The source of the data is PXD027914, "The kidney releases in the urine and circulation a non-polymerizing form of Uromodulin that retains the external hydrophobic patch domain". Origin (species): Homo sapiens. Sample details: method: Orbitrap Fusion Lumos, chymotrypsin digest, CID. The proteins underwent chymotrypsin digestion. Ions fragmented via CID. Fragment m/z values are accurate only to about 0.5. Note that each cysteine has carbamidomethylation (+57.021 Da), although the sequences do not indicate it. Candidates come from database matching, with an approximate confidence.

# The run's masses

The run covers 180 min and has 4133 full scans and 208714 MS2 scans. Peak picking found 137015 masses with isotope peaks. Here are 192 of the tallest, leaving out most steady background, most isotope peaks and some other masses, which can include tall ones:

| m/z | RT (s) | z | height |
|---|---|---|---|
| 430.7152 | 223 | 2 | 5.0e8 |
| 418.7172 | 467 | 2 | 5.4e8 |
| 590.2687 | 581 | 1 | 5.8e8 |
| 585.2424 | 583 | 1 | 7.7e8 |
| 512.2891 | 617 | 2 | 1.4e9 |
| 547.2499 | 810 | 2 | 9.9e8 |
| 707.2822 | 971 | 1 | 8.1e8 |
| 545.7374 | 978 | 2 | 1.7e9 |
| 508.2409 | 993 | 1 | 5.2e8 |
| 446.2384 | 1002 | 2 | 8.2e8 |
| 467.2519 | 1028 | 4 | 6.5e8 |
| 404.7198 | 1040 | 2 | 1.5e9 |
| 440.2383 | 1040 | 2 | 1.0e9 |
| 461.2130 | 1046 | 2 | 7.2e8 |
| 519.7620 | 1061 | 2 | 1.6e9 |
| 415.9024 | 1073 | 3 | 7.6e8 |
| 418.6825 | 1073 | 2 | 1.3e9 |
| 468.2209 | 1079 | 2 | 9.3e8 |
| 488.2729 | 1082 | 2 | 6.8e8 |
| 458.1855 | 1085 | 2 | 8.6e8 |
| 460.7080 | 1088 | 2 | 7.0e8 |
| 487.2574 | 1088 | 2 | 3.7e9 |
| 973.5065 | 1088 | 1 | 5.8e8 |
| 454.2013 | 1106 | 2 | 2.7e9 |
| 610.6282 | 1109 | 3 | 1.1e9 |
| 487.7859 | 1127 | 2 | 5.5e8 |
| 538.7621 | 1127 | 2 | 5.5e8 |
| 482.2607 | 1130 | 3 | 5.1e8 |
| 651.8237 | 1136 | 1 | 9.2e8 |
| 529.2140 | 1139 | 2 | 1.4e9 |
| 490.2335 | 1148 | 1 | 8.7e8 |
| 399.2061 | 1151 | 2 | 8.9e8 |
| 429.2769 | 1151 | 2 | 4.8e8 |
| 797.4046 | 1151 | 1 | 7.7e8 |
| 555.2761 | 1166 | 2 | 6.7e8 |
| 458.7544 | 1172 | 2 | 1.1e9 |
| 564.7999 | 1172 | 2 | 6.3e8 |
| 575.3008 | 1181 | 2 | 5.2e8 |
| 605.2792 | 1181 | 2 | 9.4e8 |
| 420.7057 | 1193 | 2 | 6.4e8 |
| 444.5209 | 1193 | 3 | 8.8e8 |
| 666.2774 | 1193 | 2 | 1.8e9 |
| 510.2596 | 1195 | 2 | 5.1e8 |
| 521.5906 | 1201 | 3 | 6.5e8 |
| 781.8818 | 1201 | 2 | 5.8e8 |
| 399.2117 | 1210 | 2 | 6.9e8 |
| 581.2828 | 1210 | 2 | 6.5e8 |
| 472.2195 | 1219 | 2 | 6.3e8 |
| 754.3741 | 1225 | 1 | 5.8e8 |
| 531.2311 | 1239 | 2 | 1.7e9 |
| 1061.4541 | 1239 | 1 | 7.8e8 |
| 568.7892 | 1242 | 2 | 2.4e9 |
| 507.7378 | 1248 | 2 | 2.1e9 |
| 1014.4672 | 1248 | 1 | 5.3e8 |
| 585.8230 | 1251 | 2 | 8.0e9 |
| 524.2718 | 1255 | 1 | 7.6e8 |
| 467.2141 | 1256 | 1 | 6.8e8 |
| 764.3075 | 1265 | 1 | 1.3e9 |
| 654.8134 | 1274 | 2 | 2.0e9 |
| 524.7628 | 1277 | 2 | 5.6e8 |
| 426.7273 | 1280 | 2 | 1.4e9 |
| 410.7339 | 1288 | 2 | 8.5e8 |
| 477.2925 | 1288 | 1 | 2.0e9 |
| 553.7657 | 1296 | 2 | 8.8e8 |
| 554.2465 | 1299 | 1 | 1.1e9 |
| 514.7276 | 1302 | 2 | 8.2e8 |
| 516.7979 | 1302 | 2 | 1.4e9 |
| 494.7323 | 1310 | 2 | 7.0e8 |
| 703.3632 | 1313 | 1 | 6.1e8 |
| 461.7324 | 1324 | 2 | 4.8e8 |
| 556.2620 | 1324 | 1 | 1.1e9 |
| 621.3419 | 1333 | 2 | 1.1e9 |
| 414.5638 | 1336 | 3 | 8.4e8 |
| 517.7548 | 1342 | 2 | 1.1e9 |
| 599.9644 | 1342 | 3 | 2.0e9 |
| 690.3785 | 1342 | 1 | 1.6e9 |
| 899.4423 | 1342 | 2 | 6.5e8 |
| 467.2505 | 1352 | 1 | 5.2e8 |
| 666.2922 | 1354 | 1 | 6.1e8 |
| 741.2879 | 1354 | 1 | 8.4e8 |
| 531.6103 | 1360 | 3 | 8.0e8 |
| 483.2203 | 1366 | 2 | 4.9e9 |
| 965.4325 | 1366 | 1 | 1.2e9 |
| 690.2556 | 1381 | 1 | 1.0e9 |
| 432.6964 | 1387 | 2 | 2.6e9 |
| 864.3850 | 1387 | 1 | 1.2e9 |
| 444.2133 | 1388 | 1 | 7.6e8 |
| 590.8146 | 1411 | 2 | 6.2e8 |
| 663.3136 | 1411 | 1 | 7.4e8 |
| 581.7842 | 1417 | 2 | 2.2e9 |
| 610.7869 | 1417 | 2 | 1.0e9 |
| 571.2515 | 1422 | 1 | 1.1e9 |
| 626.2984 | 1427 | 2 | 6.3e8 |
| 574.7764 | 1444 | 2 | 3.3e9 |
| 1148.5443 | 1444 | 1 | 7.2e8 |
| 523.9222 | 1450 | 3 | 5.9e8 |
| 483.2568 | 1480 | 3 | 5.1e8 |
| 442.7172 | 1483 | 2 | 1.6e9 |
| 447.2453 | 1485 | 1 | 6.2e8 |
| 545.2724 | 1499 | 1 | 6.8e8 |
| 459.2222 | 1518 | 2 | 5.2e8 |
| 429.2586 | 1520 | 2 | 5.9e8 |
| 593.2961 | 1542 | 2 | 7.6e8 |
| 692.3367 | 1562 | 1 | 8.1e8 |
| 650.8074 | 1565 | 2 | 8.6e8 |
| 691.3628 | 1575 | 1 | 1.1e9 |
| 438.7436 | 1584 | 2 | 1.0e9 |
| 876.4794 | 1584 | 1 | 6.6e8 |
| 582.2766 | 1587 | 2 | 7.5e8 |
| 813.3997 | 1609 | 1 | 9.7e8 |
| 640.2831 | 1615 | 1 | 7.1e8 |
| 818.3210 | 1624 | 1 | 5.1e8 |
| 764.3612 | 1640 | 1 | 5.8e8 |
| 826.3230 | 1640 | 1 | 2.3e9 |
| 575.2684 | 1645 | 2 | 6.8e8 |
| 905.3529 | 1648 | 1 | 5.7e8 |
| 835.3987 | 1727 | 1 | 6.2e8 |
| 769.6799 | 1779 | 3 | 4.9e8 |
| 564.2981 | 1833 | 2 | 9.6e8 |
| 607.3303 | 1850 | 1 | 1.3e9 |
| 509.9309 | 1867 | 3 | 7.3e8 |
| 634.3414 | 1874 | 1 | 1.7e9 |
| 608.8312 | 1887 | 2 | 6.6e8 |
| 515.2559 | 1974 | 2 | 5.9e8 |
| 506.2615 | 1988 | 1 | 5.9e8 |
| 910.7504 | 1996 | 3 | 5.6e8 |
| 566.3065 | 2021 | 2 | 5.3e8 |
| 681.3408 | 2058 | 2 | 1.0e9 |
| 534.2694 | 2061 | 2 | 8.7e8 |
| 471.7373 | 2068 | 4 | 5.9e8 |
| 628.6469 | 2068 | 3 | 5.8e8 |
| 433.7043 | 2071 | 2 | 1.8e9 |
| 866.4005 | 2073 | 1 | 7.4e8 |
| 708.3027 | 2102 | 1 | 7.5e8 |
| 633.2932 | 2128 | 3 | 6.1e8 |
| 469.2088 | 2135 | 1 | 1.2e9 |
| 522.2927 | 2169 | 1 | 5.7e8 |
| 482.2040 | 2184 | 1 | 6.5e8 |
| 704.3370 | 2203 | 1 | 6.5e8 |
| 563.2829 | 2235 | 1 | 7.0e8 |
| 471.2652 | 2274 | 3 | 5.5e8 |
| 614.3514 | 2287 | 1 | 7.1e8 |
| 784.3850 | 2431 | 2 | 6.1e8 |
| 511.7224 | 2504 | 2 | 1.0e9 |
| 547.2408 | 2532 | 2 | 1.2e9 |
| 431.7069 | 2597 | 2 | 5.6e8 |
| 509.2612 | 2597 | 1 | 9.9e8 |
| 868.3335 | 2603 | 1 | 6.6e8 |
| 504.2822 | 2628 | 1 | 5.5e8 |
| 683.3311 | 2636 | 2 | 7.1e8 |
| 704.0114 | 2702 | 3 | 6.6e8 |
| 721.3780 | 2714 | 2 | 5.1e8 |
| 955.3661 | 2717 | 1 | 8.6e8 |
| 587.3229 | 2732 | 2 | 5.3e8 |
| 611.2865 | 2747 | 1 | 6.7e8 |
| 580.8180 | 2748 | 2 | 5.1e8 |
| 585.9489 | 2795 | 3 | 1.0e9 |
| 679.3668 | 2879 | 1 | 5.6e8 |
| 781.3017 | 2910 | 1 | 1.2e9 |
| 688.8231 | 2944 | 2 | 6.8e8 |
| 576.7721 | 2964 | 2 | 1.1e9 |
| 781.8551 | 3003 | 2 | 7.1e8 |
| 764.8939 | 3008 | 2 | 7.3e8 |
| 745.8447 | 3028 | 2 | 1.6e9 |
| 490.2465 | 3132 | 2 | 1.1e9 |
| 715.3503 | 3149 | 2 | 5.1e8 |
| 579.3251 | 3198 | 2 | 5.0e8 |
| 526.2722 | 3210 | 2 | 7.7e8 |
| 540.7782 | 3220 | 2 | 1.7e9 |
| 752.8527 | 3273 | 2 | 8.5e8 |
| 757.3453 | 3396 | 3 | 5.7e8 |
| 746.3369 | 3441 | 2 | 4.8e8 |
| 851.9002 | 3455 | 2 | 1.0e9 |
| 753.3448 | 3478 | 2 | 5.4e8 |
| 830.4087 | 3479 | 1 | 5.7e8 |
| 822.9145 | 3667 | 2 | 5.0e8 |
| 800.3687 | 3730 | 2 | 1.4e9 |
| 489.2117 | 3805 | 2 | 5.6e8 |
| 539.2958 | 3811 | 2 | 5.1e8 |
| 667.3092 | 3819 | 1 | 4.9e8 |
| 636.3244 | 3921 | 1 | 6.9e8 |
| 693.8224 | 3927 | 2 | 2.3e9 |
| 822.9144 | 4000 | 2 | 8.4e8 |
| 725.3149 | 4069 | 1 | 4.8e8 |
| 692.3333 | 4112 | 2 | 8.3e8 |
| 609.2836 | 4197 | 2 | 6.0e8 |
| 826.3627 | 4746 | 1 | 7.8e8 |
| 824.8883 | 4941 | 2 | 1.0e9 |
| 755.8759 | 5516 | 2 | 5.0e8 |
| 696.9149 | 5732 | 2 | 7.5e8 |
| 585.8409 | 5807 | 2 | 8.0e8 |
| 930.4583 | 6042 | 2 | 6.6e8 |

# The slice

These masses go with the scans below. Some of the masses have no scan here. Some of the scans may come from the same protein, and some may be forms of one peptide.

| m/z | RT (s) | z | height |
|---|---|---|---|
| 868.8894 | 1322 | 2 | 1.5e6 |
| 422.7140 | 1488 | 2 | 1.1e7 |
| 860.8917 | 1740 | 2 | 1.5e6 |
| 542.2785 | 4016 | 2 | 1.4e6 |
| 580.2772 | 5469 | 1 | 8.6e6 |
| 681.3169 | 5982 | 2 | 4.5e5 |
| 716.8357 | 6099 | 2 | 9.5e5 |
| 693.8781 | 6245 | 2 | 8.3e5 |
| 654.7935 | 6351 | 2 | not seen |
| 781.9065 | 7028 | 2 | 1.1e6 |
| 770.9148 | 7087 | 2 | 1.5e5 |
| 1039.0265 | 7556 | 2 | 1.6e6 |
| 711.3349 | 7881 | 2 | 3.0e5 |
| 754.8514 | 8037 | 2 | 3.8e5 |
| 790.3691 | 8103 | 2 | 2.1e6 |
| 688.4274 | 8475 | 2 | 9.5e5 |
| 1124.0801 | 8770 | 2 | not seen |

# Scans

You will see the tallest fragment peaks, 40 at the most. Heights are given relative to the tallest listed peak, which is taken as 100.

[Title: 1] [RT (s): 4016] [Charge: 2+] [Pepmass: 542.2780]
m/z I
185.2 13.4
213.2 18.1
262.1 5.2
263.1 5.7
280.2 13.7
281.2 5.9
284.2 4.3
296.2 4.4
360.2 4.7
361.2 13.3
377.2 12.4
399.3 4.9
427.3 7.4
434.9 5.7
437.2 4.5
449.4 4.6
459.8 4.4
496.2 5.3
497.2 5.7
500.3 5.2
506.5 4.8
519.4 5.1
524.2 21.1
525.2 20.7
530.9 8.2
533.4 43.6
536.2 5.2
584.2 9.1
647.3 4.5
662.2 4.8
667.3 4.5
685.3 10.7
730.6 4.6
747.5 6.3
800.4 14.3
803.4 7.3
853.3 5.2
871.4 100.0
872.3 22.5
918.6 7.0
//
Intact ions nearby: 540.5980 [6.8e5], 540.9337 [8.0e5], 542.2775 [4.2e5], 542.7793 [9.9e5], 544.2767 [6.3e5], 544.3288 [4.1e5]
Proposed peptides:
1. IVADTFRDF	0.99
Peaks accounted for: 185.2 is a2, 213.2 is b2, 263.1 is y2-H2O, 281.2 is y2, 284.2 is b3, 399.3 is b4, 437.2 is y3, 500.3 is b5, 533.4 is prec-H2O 2+, 584.2 is y4, 647.3 is b6, 667.3 is y5-H2O, 685.3 is y5, 800.4 is y6, 803.4 is b7, 853.3 is y7-H2O, 871.4 is y7, 872.3 is y7 iso1, 918.6 is b8

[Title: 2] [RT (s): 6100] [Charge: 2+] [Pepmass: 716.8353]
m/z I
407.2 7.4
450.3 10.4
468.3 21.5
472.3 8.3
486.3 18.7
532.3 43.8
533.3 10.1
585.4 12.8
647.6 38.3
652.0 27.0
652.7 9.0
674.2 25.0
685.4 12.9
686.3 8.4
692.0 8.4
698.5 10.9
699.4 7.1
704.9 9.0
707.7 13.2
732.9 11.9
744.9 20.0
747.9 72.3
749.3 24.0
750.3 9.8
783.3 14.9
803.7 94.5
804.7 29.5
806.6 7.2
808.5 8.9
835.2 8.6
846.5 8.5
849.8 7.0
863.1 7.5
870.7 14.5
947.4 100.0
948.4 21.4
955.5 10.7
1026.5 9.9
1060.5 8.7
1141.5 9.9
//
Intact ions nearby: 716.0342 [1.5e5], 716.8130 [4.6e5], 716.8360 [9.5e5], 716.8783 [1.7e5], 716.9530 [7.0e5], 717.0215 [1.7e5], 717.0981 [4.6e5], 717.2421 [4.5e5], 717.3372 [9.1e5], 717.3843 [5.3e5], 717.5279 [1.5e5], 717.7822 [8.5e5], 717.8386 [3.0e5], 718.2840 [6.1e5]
Proposed peptides:
1. ASLTLPDDAAADCL	0.90
Peaks accounted for: 407.2 is y3, 468.3 is b5-H2O, 486.3 is b5, 707.7 is prec-H2O 2+, 947.4 is y9, 948.4 is y9 iso1, 955.5 is b10, 1026.5 is b11, 1060.5 is y10, 1141.5 is b12

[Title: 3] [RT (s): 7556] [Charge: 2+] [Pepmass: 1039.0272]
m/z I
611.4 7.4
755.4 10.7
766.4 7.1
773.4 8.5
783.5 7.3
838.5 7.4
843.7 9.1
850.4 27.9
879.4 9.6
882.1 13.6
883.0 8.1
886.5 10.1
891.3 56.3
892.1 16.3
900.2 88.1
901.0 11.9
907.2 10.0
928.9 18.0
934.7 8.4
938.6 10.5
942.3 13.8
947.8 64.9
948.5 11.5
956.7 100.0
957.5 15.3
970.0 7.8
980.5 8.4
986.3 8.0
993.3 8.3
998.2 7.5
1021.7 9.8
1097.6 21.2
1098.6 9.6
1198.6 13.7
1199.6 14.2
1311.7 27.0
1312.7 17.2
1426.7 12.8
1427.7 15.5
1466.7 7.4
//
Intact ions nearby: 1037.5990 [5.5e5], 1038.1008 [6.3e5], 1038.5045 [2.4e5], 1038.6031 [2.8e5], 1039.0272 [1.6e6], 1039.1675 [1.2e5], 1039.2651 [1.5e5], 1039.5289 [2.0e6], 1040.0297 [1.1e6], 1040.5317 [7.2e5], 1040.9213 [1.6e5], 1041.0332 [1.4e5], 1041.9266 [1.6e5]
Proposed peptides:
1. RIVEIGDENATLDGTDVLF	0.99
Peaks accounted for: 611.4 is b5, 755.4 is a7, 783.5 is b7, 850.4 is b16 2+, 879.4 is y8, 900.2 is b17 2+, 956.7 is b18 2+, 980.5 is y9, 1097.6 is b10, 1098.6 is b10 iso1, 1198.6 is b11, 1311.7 is b12, 1312.7 is b12 iso1, 1426.7 is b13

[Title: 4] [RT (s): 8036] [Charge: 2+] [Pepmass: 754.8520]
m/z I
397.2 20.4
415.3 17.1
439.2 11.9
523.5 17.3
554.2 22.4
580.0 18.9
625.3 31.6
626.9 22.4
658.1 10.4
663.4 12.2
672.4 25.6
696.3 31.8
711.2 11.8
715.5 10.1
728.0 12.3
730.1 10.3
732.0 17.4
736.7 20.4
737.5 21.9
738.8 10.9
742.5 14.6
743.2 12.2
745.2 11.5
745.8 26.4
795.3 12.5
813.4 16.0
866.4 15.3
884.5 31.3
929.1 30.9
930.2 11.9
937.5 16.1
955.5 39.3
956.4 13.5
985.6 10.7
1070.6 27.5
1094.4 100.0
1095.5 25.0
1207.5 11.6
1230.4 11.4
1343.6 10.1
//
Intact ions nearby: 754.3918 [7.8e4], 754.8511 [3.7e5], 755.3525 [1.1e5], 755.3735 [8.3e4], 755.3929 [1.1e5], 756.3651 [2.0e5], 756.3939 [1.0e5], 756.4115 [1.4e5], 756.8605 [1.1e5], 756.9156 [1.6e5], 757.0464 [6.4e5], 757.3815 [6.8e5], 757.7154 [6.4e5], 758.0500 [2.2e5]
Proposed peptides:
1. SLTLPDDAAADCLF	0.99
Peaks accounted for: 397.2 is b4-H2O, 415.3 is b4, 439.2 is y3, 554.2 is y4, 625.3 is y5, 696.3 is y6, 742.5 is b7, 745.8 is prec-H2O 2+, 813.4 is b8, 866.4 is b9-H2O, 884.5 is b9, 937.5 is b10-H2O, 955.5 is b10, 956.4 is b10 iso1, 1070.6 is b11, 1094.4 is y10, 1095.5 is y10 iso1, 1207.5 is y11, 1230.4 is b12, 1343.6 is b13

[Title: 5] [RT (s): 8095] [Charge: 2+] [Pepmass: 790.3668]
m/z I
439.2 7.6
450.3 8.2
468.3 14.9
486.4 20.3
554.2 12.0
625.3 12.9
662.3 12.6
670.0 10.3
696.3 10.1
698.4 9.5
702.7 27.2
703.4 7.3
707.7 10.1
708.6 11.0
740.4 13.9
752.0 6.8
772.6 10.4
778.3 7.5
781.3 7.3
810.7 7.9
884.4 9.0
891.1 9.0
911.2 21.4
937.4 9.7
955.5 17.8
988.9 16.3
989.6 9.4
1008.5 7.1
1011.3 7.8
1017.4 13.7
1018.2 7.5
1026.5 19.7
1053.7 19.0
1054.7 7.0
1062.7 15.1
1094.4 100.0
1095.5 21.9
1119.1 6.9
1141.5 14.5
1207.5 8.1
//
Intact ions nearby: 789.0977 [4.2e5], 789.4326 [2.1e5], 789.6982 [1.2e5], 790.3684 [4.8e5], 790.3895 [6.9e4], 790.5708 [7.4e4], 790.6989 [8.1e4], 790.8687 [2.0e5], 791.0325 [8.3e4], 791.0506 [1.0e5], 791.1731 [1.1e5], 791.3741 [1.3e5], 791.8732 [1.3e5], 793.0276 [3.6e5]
Against scan 4, the neutral mass is about 71.03 Da heavier. The peaks in common include scan 4's y3, y4, y5, y6, y10 and y11. Shifted by that mass: that scan's b4 to 486.4 (b5 here), b8 to 884.4 (b9 here), b9 to 955.5 (b10 here), b10 to 1026.5 (b11 here), b11 to 1141.5 (b12 here).
Proposed peptides:
1. ASLTLPDDAAADCLF	0.99
Peaks accounted for: 439.2 is y3, 468.3 is b5-H2O, 486.4 is b5, 554.2 is y4, 625.3 is y5, 696.3 is y6, 698.4 is b7, 781.3 is prec-H2O 2+, 884.4 is b9, 937.4 is b10-H2O, 955.5 is b10, 1008.5 is b11-H2O, 1026.5 is b11, 1094.4 is y10, 1095.5 is y10 iso1, 1141.5 is b12, 1207.5 is y11

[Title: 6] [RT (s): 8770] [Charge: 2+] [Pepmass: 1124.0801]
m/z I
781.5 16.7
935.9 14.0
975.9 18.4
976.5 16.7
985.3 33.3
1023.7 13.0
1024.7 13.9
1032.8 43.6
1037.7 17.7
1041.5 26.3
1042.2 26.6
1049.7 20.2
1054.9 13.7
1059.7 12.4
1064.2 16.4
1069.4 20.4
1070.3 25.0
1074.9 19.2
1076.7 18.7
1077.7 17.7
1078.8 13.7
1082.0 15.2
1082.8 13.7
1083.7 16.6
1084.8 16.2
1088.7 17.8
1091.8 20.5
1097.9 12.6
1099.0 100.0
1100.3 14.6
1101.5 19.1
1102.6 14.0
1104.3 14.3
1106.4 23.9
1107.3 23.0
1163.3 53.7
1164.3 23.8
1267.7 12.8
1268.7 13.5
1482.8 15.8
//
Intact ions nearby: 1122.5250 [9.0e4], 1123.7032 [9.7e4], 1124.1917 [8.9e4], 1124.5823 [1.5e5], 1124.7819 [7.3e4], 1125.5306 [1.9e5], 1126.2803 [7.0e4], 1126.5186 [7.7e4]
Compared with scan 3, the neutral mass is about 170.11 Da heavier. Shifted by that mass, divided by the ion's charge: scan 3's b5 to 781.5 (b7 here), b10 to 1267.7 (b12 here), b17 2+ to 985.3 (b19 2+ here).
Proposed peptides:
1. GLRIVEIGDENATLDGTDVLF	0.90
Peaks accounted for: 781.5 is b7, 985.3 is b19 2+, 1267.7 is b12

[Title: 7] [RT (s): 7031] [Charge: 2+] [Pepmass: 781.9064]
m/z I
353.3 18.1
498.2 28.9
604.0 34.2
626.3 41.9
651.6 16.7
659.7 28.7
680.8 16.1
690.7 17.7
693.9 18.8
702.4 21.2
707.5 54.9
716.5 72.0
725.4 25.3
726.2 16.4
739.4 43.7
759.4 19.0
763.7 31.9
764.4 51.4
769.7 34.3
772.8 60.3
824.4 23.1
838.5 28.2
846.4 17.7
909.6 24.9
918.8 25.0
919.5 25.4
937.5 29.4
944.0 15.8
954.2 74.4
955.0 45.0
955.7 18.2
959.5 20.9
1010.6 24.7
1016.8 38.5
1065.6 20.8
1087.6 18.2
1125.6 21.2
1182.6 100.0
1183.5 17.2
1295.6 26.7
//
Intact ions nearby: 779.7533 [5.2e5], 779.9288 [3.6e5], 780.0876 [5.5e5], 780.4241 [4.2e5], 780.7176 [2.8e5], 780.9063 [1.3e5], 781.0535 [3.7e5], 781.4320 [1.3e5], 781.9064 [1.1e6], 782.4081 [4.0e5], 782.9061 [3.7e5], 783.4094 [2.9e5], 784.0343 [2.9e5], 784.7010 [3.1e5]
Proposed peptides:
1. GPLLGDTAVIQGDTAL + a sodium ion in place of a proton (+21.982 Da) (site open)	0.90
Peaks accounted for: 353.3 is a4, 498.2 is y5, 626.3 is y6, 707.5 is b8-H2O, 725.4 is b8, 739.4 is y7, 772.8 is prec-H2O 2+, 824.4 is b9, 838.5 is y8, 909.6 is y9, 919.5 is b10-H2O, 937.5 is b10, 1010.6 is y10, 1065.6 is b11, 1125.6 is y11, 1182.6 is y12, 1183.5 is y12 iso1, 1295.6 is y13

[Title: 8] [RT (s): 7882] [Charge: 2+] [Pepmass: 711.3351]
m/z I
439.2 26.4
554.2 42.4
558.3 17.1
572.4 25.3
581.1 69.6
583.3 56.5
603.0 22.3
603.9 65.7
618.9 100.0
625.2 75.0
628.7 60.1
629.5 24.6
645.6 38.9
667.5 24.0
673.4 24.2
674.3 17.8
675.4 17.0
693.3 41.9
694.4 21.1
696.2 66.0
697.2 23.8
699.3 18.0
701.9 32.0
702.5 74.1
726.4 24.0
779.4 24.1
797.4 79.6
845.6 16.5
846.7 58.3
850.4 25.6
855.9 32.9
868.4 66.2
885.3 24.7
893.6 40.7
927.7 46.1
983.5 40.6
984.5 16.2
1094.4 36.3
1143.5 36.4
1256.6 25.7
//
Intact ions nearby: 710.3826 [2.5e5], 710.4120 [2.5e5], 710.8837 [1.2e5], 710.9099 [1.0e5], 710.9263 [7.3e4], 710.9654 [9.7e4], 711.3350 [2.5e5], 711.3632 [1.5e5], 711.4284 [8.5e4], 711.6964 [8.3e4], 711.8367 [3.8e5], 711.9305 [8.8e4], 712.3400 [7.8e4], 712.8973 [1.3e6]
Compared with scan 4, the neutral mass is about 87.03 Da lighter. Recurring here: that scan's y3, y4, y5, y6 and y10. Shifted by that mass: that scan's b8 to 726.4 (b7 here), b9 to 797.4 (b8 here), b10 to 868.4 (b9 here), b11 to 983.5 (b10 here), b12 to 1143.5 (b11 here).
Proposed peptides:
1. LTLPDDAAADCLF	0.99
Peaks accounted for: 439.2 is y3, 554.2 is y4, 625.2 is y5, 696.2 is y6, 697.2 is y6 iso1, 702.5 is prec-H2O 2+, 726.4 is b7, 779.4 is b8-H2O, 797.4 is b8, 850.4 is b9-H2O, 868.4 is b9, 983.5 is b10, 984.5 is b10 iso1, 1094.4 is y10, 1143.5 is b11, 1256.6 is b12

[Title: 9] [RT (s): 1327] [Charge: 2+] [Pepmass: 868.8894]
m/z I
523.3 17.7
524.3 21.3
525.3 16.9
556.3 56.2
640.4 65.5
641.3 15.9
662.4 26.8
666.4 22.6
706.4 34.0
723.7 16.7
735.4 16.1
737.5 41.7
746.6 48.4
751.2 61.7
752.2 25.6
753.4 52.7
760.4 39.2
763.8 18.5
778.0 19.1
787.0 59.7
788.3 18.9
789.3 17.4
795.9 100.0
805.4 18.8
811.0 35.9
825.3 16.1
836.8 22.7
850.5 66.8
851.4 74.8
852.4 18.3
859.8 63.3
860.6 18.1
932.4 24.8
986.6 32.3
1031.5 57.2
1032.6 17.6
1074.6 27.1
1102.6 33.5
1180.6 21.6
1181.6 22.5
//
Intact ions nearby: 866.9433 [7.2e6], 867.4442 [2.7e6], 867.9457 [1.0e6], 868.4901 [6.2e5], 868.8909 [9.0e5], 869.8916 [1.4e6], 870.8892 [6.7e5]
Proposed peptides:
1. CGM(+15.99)GGPRTVVAGSSDAAQ	0.85
Peaks accounted for: 706.4 is y8, 760.4 is y16 2+ or b16 2+, 788.3 is y9-NH3, 795.9 is b17 2+, 805.4 is y9, 859.8 is prec-H2O 2+, 932.4 is b9, 1031.5 is b10, 1032.6 is b10 iso1, 1074.6 is a11, 1102.6 is b11

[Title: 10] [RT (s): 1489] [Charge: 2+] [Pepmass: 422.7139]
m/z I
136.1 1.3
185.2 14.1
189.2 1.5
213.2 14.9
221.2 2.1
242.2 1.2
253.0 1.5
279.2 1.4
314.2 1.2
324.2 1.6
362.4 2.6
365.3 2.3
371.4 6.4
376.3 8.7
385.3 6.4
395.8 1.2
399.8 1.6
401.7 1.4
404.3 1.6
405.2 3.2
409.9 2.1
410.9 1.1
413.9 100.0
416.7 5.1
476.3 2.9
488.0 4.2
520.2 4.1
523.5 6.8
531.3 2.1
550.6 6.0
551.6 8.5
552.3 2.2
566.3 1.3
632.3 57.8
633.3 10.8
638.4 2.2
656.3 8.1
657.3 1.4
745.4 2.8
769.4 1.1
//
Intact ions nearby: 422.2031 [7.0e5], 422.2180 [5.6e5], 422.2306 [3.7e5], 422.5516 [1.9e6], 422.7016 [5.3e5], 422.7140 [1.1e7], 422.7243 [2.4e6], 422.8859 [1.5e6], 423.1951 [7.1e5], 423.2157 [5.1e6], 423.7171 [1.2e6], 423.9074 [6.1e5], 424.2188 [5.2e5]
Proposed peptides:
1. VLTDHPY	0.98
Peaks accounted for: 185.2 is a2, 213.2 is b2, 413.9 is prec-H2O 2+, 531.3 is y4, 632.3 is y5, 633.3 is y5 iso1, 745.4 is y6

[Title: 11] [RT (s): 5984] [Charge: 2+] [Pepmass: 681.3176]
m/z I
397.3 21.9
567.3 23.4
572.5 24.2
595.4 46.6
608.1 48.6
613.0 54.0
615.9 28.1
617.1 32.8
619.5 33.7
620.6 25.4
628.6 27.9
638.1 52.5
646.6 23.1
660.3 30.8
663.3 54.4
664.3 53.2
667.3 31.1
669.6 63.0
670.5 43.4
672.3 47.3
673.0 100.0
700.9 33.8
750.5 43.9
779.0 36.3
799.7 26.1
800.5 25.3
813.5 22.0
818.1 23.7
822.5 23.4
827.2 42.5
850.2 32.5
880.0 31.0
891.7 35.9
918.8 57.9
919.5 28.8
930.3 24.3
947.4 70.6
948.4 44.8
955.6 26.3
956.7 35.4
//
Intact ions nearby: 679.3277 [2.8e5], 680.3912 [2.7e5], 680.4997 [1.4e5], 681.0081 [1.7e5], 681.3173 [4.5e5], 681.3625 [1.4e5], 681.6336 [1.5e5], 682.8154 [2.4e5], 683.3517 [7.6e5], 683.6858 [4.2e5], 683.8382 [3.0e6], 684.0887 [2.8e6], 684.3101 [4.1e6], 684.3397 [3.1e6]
Compared with scan 4, this peptide measures about 147.07 Da lighter. The peaks in common include scan 4's b8 and b10. Moved by the same mass: that scan's y10 to 947.4 (y9 here).
Proposed peptides:
1. SLTLPDDAAADCL	0.60
Peaks accounted for: 397.3 is b4-H2O, 672.3 is prec-H2O 2+, 813.5 is b8, 850.2 is y8, 947.4 is y9, 948.4 is y9 iso1, 955.6 is b10

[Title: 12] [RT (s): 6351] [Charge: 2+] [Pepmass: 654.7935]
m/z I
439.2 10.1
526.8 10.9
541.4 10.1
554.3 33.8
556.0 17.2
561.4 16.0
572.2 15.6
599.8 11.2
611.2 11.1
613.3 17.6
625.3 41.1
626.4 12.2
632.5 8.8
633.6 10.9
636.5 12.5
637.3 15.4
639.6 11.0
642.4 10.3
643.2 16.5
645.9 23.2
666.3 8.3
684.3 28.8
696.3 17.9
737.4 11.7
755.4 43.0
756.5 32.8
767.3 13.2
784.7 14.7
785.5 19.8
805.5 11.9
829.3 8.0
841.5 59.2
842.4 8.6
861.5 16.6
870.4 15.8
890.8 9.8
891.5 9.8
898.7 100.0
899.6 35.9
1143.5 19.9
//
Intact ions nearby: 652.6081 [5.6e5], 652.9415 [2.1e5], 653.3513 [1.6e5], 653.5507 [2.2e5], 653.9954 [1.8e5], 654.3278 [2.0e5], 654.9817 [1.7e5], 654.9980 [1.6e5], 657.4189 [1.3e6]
Compared with scan 8, this peptide measures about 113.08 Da lighter. Recurring here: that scan's y3, y4, y5 and y6. Moved by the same mass: scan 8's b7 to 613.3 (b6 here), b8 to 684.3 (b7 here), b9 to 755.4 (b8 here), b10 to 870.4 (b9 here), b12 to 1143.5 (b11 here).
Proposed peptides:
1. TLPDDAAADCLF	0.99
Peaks accounted for: 439.2 is y3, 554.3 is y4, 613.3 is b6, 625.3 is y5, 626.4 is y5 iso1, 645.9 is prec-H2O 2+, 666.3 is b7-H2O, 684.3 is b7, 696.3 is y6, 737.4 is b8-H2O, 755.4 is b8, 767.3 is y7, 870.4 is b9, 1143.5 is b11

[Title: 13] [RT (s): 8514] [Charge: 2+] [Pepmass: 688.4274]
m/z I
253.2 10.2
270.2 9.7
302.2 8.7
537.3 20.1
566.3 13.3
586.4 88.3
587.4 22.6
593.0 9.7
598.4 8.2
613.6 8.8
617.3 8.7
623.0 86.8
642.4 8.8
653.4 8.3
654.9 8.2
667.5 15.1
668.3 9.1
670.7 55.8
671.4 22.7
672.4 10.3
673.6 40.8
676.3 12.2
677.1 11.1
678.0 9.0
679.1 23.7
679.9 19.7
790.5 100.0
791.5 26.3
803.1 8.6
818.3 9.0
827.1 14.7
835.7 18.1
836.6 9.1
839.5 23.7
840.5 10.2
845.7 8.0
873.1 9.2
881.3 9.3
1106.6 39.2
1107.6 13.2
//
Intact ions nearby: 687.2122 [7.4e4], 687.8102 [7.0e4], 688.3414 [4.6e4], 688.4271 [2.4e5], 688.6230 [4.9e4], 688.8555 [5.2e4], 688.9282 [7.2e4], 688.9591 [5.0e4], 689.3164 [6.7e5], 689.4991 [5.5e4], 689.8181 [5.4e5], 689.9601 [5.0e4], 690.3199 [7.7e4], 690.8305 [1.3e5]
Proposed peptides:
1. LRPGLPGVPPFLL	0.90
Peaks accounted for: 253.2 is b2-NH3, 270.2 is b2, 537.3 is b5, 566.3 is b11 2+, 586.4 is y5, 587.4 is y5 iso1, 617.3 is b6-NH3, 623.0 is b12 2+, 790.5 is b8, 791.5 is b8 iso1, 839.5 is y8, 840.5 is y8 iso1, 1106.6 is y11, 1107.6 is y11 iso1

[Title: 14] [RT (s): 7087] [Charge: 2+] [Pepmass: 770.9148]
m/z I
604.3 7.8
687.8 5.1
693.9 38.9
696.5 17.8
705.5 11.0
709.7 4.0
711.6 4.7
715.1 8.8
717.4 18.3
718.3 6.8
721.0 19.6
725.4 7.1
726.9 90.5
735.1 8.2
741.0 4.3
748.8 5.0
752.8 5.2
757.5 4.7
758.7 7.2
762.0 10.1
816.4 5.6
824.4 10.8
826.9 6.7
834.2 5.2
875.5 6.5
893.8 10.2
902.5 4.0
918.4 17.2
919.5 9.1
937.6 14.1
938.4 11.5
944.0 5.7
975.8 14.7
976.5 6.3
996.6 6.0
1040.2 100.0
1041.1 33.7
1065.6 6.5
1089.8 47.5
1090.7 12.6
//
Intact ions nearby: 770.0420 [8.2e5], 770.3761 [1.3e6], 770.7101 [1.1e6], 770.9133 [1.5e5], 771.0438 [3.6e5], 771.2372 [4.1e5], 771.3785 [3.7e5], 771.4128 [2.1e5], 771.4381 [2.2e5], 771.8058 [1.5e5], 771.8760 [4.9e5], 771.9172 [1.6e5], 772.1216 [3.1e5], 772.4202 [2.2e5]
Relative to scan 7, this peptide measures about 21.98 Da lighter. Recurring here: scan 7's b8, b9, b10 and b11. Shifted by that mass: that scan's y6 to 604.3, y7 to 717.4, y8 to 816.4.
Proposed peptides:
1. GPLLGDTAVIQGDTAL	0.90
Peaks accounted for: 604.3 is y6, 717.4 is y7, 718.3 is y7 iso1, 725.4 is b8, 762.0 is prec-H2O 2+, 816.4 is y8, 824.4 is b9, 937.6 is b10, 1065.6 is b11

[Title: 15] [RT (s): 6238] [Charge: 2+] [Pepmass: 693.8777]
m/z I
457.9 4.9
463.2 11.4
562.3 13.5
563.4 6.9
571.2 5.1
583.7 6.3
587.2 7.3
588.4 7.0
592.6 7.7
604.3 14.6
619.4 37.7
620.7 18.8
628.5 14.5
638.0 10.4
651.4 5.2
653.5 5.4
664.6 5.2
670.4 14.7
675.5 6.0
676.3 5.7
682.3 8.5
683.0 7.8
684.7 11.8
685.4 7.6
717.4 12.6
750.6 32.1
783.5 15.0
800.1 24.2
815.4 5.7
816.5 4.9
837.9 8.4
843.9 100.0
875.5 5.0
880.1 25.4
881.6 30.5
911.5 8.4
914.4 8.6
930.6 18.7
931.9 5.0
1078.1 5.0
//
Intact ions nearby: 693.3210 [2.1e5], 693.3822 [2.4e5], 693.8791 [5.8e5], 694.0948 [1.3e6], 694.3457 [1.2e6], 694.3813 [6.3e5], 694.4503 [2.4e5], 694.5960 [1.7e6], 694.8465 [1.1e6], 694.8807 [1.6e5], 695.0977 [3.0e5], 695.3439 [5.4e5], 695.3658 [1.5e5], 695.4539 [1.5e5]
Against scan 14, the neutral mass is about 154.07 Da lighter. The peaks in common include that scan's y6 and y7. Moved by the same mass: scan 14's b8 to 571.2 (b6 here), b9 to 670.4 (b7 here), b10 to 783.5 (b8 here), b11 to 911.5 (b9 here).
Proposed peptides:
1. LLGDTAVIQGDTAL	0.90
Peaks accounted for: 571.2 is b6, 604.3 is y6, 670.4 is b7, 684.7 is prec-H2O 2+, 717.4 is y7, 783.5 is b8, 911.5 is b9

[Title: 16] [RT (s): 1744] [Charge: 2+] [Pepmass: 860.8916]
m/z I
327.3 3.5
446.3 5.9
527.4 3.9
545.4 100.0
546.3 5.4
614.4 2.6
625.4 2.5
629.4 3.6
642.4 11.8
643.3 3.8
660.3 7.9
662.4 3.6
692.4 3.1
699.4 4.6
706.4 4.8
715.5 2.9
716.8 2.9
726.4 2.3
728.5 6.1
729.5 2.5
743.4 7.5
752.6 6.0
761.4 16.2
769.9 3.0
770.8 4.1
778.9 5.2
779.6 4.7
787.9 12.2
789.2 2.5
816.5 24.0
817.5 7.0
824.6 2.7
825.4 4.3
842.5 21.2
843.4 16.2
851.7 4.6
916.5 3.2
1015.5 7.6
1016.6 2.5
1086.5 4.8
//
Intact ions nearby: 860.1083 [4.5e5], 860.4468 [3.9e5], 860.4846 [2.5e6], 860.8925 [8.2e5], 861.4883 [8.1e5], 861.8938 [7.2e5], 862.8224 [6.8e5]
Compared with scan 9, the neutral mass is about 16.00 Da lighter. Shared peaks include that scan's y8. Shifted by that mass, divided by the ion's charge: that scan's b9 to 916.5, b10 to 1015.5, b11 to 1086.5, b17 2+ to 787.9.
Proposed peptides:
1. CGMGGPRTVVAGSSDAAQ	0.90
Peaks accounted for: 699.4 is b7-NH3, 706.4 is y8, 787.9 is b17 2+, 916.5 is b9, 1015.5 is b10, 1016.6 is b10 iso1, 1086.5 is b11

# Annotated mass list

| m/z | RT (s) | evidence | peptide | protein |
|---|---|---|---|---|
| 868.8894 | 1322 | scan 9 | CGM(+15.99)GGPRTVVAGSSDAAQ | DDAH2 |
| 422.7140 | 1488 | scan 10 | VLTDHPY | DDAH2 |
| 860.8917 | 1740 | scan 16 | CGMGGPRTVVAGSSDAAQ | DDAH2 |
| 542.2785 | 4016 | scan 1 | IVADTFRDF | DDAH2 |
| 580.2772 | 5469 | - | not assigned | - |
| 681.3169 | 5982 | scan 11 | SLTLPDDAAADCL (uncertain) | DDAH2, if the peptide is right |
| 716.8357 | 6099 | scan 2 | ASLTLPDDAAADCL | DDAH2 |
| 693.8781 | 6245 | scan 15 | LLGDTAVIQGDTAL | DDAH2 |
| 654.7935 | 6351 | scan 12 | TLPDDAAADCLF | DDAH2 |
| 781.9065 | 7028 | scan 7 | GPLLGDTAVIQGDTAL and a sodium ion in place of a proton (+21.982 Da), position not fixed by the fragments | DDAH2 |
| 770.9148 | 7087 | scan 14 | GPLLGDTAVIQGDTAL | DDAH2 |
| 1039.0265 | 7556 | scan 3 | RIVEIGDENATLDGTDVLF | DDAH2 |
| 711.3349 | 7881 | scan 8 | LTLPDDAAADCLF | DDAH2 |
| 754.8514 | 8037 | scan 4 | SLTLPDDAAADCLF | DDAH2 |
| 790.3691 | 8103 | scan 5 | ASLTLPDDAAADCLF | DDAH2 |
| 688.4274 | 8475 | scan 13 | LRPGLPGVPPFLL | DDAH2 |
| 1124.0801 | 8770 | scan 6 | GLRIVEIGDENATLDGTDVLF | DDAH2 |

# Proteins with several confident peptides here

- Scans 1, 2, 3, 4, 5, 6, 7, 8, 9, 10, 12, 13, 14, 15 and 16: 13 peptides of Putative hydrolase DDAH2 (DDAH2, O95865). These scans cover residues 72-87, 111-131, 151-159, 176-193 and 201-235 of its 285 residues. Scan 11 may belong here too.